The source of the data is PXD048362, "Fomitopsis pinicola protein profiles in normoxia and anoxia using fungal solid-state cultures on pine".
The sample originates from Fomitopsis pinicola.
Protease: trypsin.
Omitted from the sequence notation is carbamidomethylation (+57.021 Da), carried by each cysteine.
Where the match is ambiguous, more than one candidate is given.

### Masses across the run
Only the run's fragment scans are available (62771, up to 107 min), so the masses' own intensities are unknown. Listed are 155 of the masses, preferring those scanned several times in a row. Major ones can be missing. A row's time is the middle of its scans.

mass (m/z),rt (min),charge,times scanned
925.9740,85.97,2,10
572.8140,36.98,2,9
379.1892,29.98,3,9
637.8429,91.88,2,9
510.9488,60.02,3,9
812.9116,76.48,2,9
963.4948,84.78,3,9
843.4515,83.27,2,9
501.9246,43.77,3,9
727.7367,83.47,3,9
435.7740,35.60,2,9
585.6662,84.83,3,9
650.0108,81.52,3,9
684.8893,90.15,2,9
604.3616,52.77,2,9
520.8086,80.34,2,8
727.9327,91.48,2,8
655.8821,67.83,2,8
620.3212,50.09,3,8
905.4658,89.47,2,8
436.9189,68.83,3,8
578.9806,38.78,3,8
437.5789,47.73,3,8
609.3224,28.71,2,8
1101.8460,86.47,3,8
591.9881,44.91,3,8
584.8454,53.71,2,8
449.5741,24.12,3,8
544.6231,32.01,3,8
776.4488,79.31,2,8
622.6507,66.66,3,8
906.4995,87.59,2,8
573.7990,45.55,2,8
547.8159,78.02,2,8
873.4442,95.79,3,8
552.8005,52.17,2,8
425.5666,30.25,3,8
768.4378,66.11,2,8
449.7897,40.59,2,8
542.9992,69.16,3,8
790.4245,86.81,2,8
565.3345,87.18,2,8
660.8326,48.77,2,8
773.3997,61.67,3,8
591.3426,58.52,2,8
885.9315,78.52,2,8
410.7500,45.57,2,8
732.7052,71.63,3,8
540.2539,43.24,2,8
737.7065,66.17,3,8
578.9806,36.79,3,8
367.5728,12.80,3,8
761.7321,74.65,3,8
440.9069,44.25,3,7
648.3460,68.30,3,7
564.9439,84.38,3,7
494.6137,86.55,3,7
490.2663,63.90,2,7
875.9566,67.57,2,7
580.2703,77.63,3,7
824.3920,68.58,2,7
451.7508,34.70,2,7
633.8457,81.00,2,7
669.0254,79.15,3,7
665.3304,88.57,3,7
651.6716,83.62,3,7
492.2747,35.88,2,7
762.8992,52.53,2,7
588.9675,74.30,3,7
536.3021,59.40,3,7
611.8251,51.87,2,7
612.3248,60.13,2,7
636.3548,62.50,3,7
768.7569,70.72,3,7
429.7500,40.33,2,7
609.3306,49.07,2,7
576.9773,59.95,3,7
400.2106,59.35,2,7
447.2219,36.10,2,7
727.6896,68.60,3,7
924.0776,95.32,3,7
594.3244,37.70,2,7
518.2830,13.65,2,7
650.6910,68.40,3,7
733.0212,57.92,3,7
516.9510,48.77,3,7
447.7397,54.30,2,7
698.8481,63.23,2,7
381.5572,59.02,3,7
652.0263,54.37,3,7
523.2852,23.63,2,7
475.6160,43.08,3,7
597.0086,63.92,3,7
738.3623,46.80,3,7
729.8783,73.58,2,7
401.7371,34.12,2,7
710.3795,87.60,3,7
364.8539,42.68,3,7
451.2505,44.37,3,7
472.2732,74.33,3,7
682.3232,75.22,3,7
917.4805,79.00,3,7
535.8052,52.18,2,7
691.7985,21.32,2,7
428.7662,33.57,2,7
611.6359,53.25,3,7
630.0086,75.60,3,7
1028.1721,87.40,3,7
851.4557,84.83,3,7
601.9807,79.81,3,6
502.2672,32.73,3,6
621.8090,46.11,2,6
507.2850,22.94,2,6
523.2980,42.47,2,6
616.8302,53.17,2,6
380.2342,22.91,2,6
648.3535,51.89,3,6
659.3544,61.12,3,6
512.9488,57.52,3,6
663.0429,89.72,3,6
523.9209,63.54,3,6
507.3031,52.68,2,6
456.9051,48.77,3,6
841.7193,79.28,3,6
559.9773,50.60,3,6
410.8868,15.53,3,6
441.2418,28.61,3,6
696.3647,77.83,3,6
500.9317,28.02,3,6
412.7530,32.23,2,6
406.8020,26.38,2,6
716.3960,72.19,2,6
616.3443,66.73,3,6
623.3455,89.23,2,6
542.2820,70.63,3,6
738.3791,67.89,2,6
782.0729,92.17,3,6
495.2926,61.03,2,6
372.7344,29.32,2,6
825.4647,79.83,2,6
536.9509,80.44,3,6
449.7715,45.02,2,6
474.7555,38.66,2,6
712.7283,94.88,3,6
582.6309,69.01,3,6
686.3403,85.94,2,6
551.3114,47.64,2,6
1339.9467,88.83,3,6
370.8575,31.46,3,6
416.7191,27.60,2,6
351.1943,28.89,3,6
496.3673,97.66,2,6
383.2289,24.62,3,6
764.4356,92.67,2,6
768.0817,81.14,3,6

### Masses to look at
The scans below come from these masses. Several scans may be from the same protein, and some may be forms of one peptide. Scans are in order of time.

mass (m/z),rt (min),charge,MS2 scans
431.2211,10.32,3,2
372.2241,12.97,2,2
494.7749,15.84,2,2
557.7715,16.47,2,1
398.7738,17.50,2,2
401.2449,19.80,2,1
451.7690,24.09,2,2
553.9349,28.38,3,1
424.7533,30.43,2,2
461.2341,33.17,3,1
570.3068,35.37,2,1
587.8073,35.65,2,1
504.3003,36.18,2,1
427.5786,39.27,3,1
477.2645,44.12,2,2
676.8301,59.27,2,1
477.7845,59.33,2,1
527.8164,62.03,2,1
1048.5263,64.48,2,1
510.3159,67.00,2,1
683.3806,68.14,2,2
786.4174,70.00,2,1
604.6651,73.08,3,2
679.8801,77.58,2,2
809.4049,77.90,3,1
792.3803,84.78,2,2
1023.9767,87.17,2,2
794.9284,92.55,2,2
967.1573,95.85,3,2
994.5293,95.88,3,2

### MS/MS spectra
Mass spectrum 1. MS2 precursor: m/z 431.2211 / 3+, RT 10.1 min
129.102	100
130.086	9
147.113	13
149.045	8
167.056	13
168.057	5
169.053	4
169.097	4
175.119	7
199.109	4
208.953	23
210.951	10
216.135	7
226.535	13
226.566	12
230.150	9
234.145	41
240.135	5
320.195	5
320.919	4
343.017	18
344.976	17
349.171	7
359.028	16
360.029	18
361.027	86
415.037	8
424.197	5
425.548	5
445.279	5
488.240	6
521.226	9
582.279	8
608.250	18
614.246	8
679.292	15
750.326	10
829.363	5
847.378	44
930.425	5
Annotation:
y1-H2O	129.102
y1-NH3	130.086
y1	147.113
b2-NH3	199.109
b2	216.135
y2	234.145
internal PAA	240.135
y3	349.171
y9++	424.197
p-NH3+++	425.548
b4	445.279
y10++	488.240
y5	521.226
y12++	582.279
y6	608.250
y7	679.292
y8	750.326
y9-H2O	829.363
y9	847.378
Shortlist:
1. KSTKPAASGDDSK, 99%

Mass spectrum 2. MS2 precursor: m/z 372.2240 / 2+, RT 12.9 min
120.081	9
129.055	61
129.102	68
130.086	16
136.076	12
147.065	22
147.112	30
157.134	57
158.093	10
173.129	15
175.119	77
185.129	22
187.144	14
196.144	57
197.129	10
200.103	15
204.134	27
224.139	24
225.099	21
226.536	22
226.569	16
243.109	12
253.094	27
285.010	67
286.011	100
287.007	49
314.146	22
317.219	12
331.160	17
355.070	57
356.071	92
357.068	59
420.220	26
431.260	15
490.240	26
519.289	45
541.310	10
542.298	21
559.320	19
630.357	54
Annotation:
y1-H2O	129.102
y1-NH3	130.086
y1	147.112
a2	157.134
b2	185.129
y2	204.134
internal AQN	314.146
y3	317.219
y4	431.260
y5-NH3	542.298
y5	559.320
y6	630.357
Shortlist:
1. LAQNIGK, 98%

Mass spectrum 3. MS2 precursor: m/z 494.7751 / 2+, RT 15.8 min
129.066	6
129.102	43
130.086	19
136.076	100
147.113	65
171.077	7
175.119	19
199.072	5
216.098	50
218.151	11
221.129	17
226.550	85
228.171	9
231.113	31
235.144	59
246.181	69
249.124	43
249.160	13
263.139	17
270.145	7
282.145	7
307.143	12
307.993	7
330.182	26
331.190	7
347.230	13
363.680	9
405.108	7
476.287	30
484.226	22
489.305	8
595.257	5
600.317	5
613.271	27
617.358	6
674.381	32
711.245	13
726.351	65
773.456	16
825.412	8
Annotation:
y1-H2O	129.102
y1-NH3	130.086
y1	147.113
b2-NH3	199.072
b2	216.098
y2	218.151
y5	489.305
y6	617.358
y7	674.381
y8	773.456
b9-NH3	825.412
Shortlist:
1. TNVGQSAIAK, 99%

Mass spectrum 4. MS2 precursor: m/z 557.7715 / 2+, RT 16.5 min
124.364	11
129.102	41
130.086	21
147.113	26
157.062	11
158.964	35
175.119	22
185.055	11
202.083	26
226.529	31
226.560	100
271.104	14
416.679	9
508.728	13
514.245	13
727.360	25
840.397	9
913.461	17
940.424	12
Annotation: none
Shortlist: not identified

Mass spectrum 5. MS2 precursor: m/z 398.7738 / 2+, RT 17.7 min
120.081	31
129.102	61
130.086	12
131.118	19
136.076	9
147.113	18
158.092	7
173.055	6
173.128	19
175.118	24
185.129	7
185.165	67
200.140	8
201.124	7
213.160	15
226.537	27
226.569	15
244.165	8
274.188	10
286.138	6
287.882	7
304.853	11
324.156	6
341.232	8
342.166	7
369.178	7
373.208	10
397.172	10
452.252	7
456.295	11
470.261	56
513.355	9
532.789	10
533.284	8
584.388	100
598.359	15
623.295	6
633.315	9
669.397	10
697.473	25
Annotation:
y1-H2O	129.102
y1-NH3	130.086
y1	147.113
a2	185.165
b2	213.160
y2	244.165
internal ALR	341.232
y4	513.355
y5	584.388
y6	697.473
Shortlist:
1. VIALRPK, 85%
Further peaks fit a co-eluting peptide: LQGDLAKPPEK, charge 3, m/z 399.23; its peaks: y3 373.208, y4 470.261, y5 598.359, y6 669.397

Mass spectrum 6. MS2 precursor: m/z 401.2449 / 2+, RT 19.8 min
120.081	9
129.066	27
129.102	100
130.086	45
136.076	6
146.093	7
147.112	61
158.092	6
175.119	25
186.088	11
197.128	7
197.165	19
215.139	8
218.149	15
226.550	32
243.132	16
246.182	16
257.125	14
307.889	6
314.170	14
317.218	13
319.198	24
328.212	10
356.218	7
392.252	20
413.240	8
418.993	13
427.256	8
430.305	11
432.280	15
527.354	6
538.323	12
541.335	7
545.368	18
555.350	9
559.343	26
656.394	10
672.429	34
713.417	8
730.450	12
Annotation:
b2	129.066
y1-H2O	129.102
y1-NH3	130.086
y1	147.112
y2	218.149
b3	257.125
y3	319.198
y6-H2O++	328.212
y4	432.280
y5-H2O	527.354
y5	545.368
y6-NH3	656.394
y7-NH3	713.417
y7	730.450
Shortlist:
1. AGQLLTAK, 99%

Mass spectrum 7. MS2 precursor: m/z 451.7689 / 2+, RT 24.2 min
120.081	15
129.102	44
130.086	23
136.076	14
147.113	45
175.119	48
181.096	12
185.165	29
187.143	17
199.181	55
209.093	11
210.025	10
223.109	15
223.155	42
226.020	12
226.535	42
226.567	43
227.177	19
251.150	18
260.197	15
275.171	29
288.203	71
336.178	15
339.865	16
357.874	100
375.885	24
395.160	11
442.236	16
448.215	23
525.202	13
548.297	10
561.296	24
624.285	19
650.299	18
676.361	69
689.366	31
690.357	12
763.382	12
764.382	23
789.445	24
Annotation:
y1-H2O	129.102
y1-NH3	130.086
y1	147.113
a2	199.181
b2	227.177
y3	275.171
y6	548.297
y8	676.361
y9	789.445
Shortlist:
1. ILGASSVAGK, 80%

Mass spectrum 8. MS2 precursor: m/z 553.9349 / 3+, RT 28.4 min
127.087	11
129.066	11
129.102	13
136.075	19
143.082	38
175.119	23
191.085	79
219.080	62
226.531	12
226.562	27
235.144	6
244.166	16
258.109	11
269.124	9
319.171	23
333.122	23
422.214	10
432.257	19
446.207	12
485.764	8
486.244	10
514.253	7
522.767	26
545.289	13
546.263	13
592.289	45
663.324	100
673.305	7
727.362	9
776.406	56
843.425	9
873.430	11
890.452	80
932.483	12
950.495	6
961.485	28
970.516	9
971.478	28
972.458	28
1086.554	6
Annotation:
y1-H2O	129.102
a2	191.085
b2	219.080
y2	244.166
y9++	485.764
y9	970.516
Shortlist:
1. SMGAEVDPTDDKAVPK, 60%
Further peaks fit a co-eluting peptide: M(+15.99)ANLACIGSR, charge 2, m/z 554.77; its peaks: y1 175.119, y3 319.171, b3 333.122, y4 432.257, b4 446.207, y5 592.289, y6 663.324, y7 776.406, y8 890.452, y9 961.485

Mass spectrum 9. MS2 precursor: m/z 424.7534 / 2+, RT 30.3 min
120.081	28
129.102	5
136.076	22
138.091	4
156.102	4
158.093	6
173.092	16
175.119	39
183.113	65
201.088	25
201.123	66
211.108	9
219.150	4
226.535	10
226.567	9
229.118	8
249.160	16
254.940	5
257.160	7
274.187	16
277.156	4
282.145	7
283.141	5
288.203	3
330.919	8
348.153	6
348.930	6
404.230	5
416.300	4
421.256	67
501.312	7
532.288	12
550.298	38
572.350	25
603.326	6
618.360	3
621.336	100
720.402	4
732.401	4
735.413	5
Annotation: none
Shortlist: unassigned

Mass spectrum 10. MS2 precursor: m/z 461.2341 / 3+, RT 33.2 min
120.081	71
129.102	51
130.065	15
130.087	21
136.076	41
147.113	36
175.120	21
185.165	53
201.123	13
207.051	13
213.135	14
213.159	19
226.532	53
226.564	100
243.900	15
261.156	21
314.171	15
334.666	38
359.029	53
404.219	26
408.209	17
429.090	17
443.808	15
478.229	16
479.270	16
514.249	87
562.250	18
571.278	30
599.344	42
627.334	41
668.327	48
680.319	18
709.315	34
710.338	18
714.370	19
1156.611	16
Annotation:
y1-H2O	129.102
y1-NH3	130.087
imm Y	136.076
y1	147.113
b6++	314.171
y6++	334.666
y4	408.209
b5	514.249
y5	571.278
a6	599.344
b6	627.334
y6	668.327
b7	714.370
Shortlist:
1. RGWGGLSPYSSSK, 99%

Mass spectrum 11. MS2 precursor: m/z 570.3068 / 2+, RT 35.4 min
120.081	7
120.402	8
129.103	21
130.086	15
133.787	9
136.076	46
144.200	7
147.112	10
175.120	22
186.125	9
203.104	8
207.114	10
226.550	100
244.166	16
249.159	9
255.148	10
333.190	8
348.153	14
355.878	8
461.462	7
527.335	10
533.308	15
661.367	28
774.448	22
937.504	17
Annotation:
imm Y	136.076
y1	175.120
b2	203.104
y3	333.190
b3-H2O	348.153
y5	533.308
y6	661.367
y7	774.448
Shortlist:
1. TTYLQTVASR, 99%

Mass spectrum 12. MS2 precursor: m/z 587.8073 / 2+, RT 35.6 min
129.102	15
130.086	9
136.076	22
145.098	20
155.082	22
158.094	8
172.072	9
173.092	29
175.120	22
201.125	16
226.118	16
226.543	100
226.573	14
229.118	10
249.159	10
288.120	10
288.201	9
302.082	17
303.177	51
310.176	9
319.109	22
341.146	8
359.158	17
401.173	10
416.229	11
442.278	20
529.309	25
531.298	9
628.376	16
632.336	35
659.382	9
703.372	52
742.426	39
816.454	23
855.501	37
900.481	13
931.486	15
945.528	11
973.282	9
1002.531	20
Annotation:
a2	145.098
b2-H2O	155.082
y1-NH3	158.094
b2	173.092
y1	175.120
internal DI-CO	201.125
b3-H2O	226.118
internal DI	229.118
internal TAD	288.120
y2	303.177
b4-H2O	341.146
b4	359.158
y3-NH3	401.173
y4	531.298
y5	632.336
y6	703.372
y7	816.454
y8	931.486
y9	1002.531
Shortlist:
1. ATADIATLDQR, 99%

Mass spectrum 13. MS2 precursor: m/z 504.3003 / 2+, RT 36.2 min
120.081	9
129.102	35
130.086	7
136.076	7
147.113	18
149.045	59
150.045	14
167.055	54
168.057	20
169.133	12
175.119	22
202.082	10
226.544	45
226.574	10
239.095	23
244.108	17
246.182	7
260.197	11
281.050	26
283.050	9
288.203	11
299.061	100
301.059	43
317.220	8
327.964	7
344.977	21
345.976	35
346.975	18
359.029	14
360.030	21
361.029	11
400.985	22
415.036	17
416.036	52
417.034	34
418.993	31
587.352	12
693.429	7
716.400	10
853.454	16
Annotation: none
Shortlist: unknown

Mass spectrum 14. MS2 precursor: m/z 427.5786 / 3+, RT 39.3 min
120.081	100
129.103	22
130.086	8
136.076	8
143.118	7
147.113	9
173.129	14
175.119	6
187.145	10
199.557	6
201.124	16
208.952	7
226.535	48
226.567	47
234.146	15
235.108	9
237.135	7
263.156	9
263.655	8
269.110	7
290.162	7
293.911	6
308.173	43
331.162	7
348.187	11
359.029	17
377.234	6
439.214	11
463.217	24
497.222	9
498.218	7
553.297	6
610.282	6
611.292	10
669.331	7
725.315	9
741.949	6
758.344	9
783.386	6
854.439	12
Annotation:
y1-H2O	129.103
y1-NH3	130.086
y1	147.113
a2	173.129
b2	201.124
y4++	263.655
y6	783.386
y7	854.439
Shortlist:
1. LSLLAEQHLEK, 85%
Further peaks fit a co-eluting peptide: AVHMLDFDNSK, charge 3, m/z 426.20; its peaks: y2 234.146, b3 308.173, y3 348.187, b4 439.214, y4 463.217, y5 610.282, y6 725.315

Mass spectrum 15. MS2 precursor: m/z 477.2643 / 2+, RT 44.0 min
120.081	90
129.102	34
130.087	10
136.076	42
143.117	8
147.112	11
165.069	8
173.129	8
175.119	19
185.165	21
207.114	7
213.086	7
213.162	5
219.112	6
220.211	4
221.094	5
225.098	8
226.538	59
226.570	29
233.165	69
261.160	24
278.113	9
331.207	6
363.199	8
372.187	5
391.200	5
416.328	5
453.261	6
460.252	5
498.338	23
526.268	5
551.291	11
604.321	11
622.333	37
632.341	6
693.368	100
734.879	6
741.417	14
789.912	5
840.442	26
Annotation:
imm F	120.081
y1	175.119
internal FA	219.112
a2	233.165
b2	261.160
internal AAQT	372.187
y4	551.291
y5-H2O	604.321
y5	622.333
b6	632.341
y6	693.368
y7	840.442
Shortlist:
1. LFAAQTFR, 99%

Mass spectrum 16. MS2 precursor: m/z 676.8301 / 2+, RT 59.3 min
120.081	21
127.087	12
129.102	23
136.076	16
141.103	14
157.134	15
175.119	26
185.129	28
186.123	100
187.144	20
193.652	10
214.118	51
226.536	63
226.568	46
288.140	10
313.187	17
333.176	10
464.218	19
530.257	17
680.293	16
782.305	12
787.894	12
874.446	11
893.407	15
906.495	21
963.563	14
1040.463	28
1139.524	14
Annotation:
imm F	120.081
y1-H2O	129.102
a2	186.123
b2	214.118
b3	313.187
y3	333.176
y4	464.218
y6	680.293
y8	893.407
y9	1040.463
y10	1139.524
Shortlist:
1. NVVFNVSEMEGK, 99%

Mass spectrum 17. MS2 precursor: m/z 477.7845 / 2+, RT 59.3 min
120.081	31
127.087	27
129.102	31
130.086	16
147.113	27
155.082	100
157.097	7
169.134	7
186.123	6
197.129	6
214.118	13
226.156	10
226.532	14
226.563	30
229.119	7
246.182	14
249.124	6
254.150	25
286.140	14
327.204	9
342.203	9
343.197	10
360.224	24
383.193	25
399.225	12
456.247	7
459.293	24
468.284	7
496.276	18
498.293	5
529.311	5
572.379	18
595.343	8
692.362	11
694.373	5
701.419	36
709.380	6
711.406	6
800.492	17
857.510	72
Annotation:
y1-H2O	129.102
y1-NH3	130.086
y1	147.113
a2	169.134
b2	197.129
b4	399.225
y4	459.293
a5	468.284
b5	496.276
Shortlist:
1. VPTTPPKSK, 55%

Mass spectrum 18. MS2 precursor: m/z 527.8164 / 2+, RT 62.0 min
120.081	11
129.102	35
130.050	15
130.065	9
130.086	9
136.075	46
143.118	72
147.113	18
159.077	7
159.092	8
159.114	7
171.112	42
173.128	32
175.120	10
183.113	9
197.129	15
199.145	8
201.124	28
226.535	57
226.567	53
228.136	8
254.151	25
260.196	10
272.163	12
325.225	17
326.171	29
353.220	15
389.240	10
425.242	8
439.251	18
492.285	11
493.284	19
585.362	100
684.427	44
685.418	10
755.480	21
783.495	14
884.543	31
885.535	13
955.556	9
Annotation:
a2	143.118
b2	171.112
y1	175.120
a3	272.163
y5	585.362
y7	755.480
y9	955.556
Shortlist:
1. VAEGLLSLPR, 98%
Further peaks fit a co-eluting peptide: GLTVVPVELK, charge 2, m/z 527.83; its peaks: y1 147.113, y2 260.196, y3 389.240, y6 684.427, y7 783.495, y8 884.543

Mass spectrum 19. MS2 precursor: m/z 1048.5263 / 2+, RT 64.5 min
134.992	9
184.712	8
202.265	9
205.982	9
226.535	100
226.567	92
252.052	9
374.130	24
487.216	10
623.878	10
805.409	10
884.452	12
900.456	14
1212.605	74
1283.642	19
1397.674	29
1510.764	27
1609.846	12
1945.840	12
Annotation:
b4	374.130
b5	487.216
y15++	805.409
b9	884.452
y8	900.456
y11	1212.605
y12	1283.642
y13	1397.674
y14	1510.764
y15	1609.846
Shortlist:
1. NSGDIVLNAPNTPMPVTAER, 90%

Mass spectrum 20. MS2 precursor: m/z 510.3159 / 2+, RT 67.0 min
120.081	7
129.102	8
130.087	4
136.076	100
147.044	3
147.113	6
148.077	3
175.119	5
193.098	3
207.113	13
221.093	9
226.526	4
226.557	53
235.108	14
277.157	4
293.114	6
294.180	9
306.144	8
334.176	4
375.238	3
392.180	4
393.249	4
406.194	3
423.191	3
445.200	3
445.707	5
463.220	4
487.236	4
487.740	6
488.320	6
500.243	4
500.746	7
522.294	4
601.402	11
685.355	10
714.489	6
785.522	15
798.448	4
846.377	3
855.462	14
Annotation:
imm Y	136.076
y1	175.119
a2	207.113
b2	235.108
b3	306.144
y3	375.238
y4	488.320
y5	601.402
y6	714.489
y7	785.522
Shortlist:
1. YAALLIISR, 99%
Further peaks fit a co-eluting peptide: YGLYEVFK, charge 2, m/z 509.77; its peaks: y1 147.113, b2 221.093, y2 294.180, b3 334.176, y3 393.249, y4 522.294, y5 685.355, y7 855.462

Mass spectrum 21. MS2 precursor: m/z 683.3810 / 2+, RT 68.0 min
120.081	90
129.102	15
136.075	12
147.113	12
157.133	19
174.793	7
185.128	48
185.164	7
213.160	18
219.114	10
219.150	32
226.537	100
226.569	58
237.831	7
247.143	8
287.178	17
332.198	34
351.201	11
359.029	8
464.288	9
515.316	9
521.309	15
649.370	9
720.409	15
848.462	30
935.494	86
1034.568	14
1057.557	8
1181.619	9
Annotation:
imm F	120.081
y1-H2O	129.102
y1	147.113
a2	157.133
b2	185.128
internal AF	219.114
internal FV-CO	219.150
internal FV	247.143
b3	332.198
y3	351.201
y4	464.288
y5	521.309
y6	649.370
y7	720.409
y9	848.462
y10	935.494
y11	1034.568
y12	1181.619
Shortlist:
1. IAFVSGAAQGIGFK, 99%

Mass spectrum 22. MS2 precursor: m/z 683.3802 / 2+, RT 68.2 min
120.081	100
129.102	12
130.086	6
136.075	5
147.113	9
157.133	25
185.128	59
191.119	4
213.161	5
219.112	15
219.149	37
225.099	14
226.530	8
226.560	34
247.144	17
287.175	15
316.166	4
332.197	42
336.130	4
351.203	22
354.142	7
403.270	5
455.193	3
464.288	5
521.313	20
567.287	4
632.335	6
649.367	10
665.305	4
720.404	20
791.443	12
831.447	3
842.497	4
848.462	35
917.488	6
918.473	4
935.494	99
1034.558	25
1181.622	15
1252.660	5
The same precursor as scan 21 and at about the same time. The peaks in common include that scan's y4, y5, y6, y7, y9, y10, y11 and y12.
Annotation:
imm F	120.081
y1-H2O	129.102
y1-NH3	130.086
y1	147.113
a2	157.133
b2	185.128
internal AF-CO	191.119
internal AF	219.112
internal FV-CO	219.149
internal FV	247.144
b3	332.197
y3	351.203
y4	464.288
y5	521.313
y6-NH3	632.335
y6	649.367
y7	720.404
y8	791.443
y9	848.462
y10-H2O	917.488
y10-NH3	918.473
y10	935.494
y11	1034.558
y12	1181.622
y13	1252.660
Shortlist:
1. IAFVSGAAQGIGFK, 99%

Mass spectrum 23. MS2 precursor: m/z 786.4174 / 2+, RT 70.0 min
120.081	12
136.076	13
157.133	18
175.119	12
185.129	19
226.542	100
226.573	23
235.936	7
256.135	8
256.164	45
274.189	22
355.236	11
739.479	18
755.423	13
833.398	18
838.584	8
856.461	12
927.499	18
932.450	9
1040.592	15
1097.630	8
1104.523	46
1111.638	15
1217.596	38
Annotation:
a2	157.133
y1	175.119
b2	185.129
b3	256.164
y2	274.189
b4	355.236
y7	833.398
y8	932.450
y10	1104.523
y11	1217.596
Shortlist:
1. AIAVLGDVSVEEDVR, 99%

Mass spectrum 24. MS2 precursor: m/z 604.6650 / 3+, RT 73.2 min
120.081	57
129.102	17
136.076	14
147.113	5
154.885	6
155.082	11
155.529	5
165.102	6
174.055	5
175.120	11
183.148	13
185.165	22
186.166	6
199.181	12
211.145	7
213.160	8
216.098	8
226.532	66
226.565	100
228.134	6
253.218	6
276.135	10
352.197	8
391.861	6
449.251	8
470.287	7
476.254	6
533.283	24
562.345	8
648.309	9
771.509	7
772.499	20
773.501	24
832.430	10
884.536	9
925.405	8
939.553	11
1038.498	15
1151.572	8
Annotation:
imm F	120.081
imm Y	136.076
y1	175.120
a2	185.165
a2 13C	186.166
b2	213.160
internal LTH	352.197
internal PLTH	449.251
y4	476.254
y5	533.283
y6	648.309
y8	925.405
y9	1038.498
y10	1151.572
Shortlist:
1. LVPLTHIINYDGPGFR, 99%

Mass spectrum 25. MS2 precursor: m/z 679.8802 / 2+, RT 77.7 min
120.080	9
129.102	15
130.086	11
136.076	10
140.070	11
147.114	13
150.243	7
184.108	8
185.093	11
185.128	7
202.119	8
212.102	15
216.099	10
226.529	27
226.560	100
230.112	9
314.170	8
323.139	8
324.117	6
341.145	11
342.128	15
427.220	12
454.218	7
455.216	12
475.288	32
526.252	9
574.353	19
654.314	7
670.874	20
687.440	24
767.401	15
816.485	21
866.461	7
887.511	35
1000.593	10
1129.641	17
Annotation:
y1-H2O	129.102
y1-NH3	130.086
y1	147.114
internal LA	185.128
a2	202.119
b2-H2O	212.102
internal SQ	216.099
b2	230.112
internal ELA	314.170
b3-H2O	341.145
b3-NH3	342.128
b4-NH3	455.216
y4	475.288
b5-NH3	526.252
y5	574.353
b6-H2O	654.314
p-H2O++	670.874
y6	687.440
b7-H2O	767.401
y7	816.485
b8-H2O	866.461
y8	887.511
y9	1000.593
y10	1129.641
Shortlist:
1. QTELAELVSQIK, 99%

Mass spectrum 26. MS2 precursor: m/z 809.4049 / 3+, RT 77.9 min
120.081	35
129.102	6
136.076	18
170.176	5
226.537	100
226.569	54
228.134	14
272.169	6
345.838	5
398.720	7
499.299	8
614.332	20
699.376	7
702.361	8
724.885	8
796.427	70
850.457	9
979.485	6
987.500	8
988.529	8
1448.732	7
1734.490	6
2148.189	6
Annotation:
imm F	120.081
imm Y	136.076
b2	228.134
y8++	398.720
y5	499.299
y7	699.376
y8	796.427
Shortlist:
1. LNLYTNGNETYTFVPAEPVGAR, 60%

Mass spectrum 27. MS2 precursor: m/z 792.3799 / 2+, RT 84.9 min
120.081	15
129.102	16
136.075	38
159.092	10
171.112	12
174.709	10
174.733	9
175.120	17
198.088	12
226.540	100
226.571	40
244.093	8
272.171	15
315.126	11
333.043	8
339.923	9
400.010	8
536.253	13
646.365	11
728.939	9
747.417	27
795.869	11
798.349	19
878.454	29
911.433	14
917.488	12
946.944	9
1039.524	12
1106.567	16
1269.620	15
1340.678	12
Annotation:
imm F	120.081
imm Y	136.075
y1	175.120
b2	244.093
y2	272.171
b3	315.126
y6	646.365
y7	747.417
y8	878.454
y10	1106.567
y11	1269.620
y12	1340.678
Shortlist:
1. QDAYDLMTGAFVPR, 99%

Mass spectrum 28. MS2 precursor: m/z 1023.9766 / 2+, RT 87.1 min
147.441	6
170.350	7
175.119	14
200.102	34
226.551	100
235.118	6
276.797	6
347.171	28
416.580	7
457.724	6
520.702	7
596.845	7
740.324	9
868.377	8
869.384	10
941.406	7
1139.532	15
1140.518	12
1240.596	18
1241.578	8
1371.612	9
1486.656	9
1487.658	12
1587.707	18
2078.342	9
Annotation:
y1	175.119
b2	200.102
b3	347.171
y6	740.324
y7	868.377
y10	1139.532
y11	1240.596
y12	1371.612
y13	1486.656
y13 13C	1487.658
y14	1587.707
Shortlist:
1. AQFLTDMTSAIQSAEYDR, 99%

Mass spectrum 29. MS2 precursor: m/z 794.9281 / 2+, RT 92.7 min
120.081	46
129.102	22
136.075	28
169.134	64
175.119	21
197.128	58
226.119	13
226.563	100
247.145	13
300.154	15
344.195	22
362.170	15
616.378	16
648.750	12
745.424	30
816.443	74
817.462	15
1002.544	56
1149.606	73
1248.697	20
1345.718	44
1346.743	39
Annotation:
imm F	120.081
internal VP-CO	169.134
y1	175.119
internal VP	197.128
b3-H2O	226.119
internal VF	247.145
internal PVF	344.195
y5	616.378
y6	745.424
y7	816.443
y8	1002.544
y9	1149.606
y10	1248.697
y11	1345.718
Shortlist:
1. GSVPVFWAEINTLR, 99%

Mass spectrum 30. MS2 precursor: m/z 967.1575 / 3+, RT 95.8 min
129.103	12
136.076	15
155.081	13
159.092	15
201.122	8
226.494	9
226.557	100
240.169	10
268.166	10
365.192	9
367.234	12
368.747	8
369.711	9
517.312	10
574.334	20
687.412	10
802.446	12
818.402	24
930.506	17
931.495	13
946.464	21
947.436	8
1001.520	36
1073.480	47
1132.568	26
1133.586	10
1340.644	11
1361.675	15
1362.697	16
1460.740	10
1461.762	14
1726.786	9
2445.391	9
Annotation:
imm Y	136.076
internal PG	155.081
internal TV	201.122
internal PGI	268.166
b3	365.192
internal PGIV	367.234
y5	517.312
y6	574.334
y7	687.412
y8	802.446
y9	930.506
y10	1001.520
b9	1073.480
y11	1132.568
b12	1340.644
y13	1361.675
y14	1460.740
Shortlist:
1. HNITVNCYAPGIVVTQMAQDLGAGLTR, 90%

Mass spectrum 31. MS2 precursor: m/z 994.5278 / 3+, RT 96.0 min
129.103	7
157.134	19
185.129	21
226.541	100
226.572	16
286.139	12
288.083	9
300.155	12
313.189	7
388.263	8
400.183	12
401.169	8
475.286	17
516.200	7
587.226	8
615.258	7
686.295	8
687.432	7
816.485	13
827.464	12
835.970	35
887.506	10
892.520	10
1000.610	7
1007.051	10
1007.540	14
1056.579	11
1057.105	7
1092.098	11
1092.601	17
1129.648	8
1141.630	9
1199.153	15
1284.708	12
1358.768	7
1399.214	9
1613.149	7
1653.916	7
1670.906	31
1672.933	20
Relative to scan 25, this peptide measures about 1622.82 Da heavier. Shared peaks include scan 25's y4, y6, y7, y8, y9 and y10.
Annotation:
y1-H2O	129.103
a2	157.134
b2	185.129
internal DGL	286.139
internal DDG	288.083
b3	300.155
internal PSK	313.189
internal AVND	400.183
internal DDGL	401.169
y4	475.286
y6	687.432
y7	816.485
y15-NH3++	827.464
y15++	835.970
y8	887.506
y16++	892.520
y9	1000.610
y18++	1007.051
y19++	1056.579
y20++	1092.098
y20++ 13C	1092.601
y10	1129.648
y21++	1141.630
y22++	1199.153
y12	1358.768
y26++	1399.214
y15-NH3	1653.916
y15	1670.906
Shortlist:
1. LADDGLDVAVNDIPSKQTELAELVSQIK, 99%

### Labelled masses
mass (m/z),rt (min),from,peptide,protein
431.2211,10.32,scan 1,KSTKPAASGDDSK,Histone H2B (S8EBT4)
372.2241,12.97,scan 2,LAQNIGK,Importin N-terminal domain-containing protein (S8G104)
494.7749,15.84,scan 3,TNVGQSAIAK,SAC domain-containing protein (S8E1N2)
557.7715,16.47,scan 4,not assigned,-
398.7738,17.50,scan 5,VIALRPK,Importin N-terminal domain-containing protein (S8G104)
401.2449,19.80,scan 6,AGQLLTAK,Importin N-terminal domain-containing protein (S8G104)
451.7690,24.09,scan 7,ILGASSVAGK (uncertain),"NAD-binding protein (S8FAK1), if the peptide is right"
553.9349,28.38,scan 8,SMGAEVDPTDDKAVPK (uncertain),"Importin N-terminal domain-containing protein (S8G104), if the peptide is right"
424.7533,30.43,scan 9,not assigned,-
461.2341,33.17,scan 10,RGWGGLSPYSSSK,NAD-binding protein (S8FAK1)
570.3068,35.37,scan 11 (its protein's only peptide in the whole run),TTYLQTVASR,F-box domain-containing protein (S8DYH9) (rests on one peptide)
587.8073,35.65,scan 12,ATADIATLDQR,Histone acetyltransferase type B catalytic subunit (S8FAF4)
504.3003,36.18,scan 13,not assigned,-
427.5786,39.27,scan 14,LSLLAEQHLEK,Uncharacterized protein (S8E055)
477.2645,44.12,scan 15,LFAAQTFR,Importin N-terminal domain-containing protein (S8G104)
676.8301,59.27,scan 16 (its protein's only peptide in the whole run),NVVFNVSEMEGK,ENTH domain-containing protein (S8EAI7) (rests on one peptide)
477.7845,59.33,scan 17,VPTTPPKSK (uncertain),"Histone acetyltransferase type B catalytic subunit (S8FAF4), if the peptide is right"
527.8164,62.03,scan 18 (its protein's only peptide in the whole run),VAEGLLSLPR,Conserved oligomeric Golgi complex subunit 7 (A0A165N5E4) (rests on one peptide)
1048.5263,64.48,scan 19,NSGDIVLNAPNTPMPVTAER,SAC domain-containing protein (S8E1N2)
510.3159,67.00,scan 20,YAALLIISR,Importin N-terminal domain-containing protein (S8G104)
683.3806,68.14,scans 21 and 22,IAFVSGAAQGIGFK,NAD-binding protein (S8FAK1)
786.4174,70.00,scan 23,AIAVLGDVSVEEDVR,NAD-binding protein (S8FAK1)
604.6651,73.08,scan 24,LVPLTHIINYDGPGFR,SAC domain-containing protein (S8E1N2)
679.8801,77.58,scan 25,QTELAELVSQIK,NAD-binding protein (S8FAK1)
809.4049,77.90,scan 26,LNLYTNGNETYTFVPAEPVGAR (uncertain),"SAC domain-containing protein (S8E1N2), if the peptide is right"
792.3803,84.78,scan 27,QDAYDLMTGAFVPR,SAC domain-containing protein (S8E1N2)
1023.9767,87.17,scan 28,AQFLTDMTSAIQSAEYDR,Importin N-terminal domain-containing protein (S8G104)
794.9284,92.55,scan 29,GSVPVFWAEINTLR,SAC domain-containing protein (S8E1N2)
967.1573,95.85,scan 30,HNITVNCYAPGIVVTQMAQDLGAGLTR,NAD-binding protein (S8FAK1)
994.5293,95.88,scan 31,LADDGLDVAVNDIPSKQTELAELVSQIK,NAD-binding protein (S8FAK1)

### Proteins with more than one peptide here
- Scans 2, 5, 6, 15, 20 and 28: 6 peptides of Importin N-terminal domain-containing protein (FOMPIDRAFT_1141460, S8G104, Fomitopsis schrenkii). These scans cover residues 58-65, 168-175, 268-274, 339-345, 472-480 and 889-906 of its 932 residues. Scan 8 may belong here too.
- Scans 3, 19, 24, 27 and 29: 5 peptides of SAC domain-containing protein (FOMPIDRAFT_1164295, S8E1N2, Fomitopsis schrenkii). These scans cover residues 36-55, 270-283, 409-418, 505-518 and 594-609 of its 659 residues. Scan 26 may belong here too.
- Scans 10, 21, 22, 23, 25, 30 and 31: 6 peptides of NAD-binding protein (FOMPIDRAFT_120251, S8FAK1, Fomitopsis schrenkii). These scans cover residues 7-20, 25-52, 58-72, 149-161 and 178-204 of its 248 residues. Scan 7 may belong here too.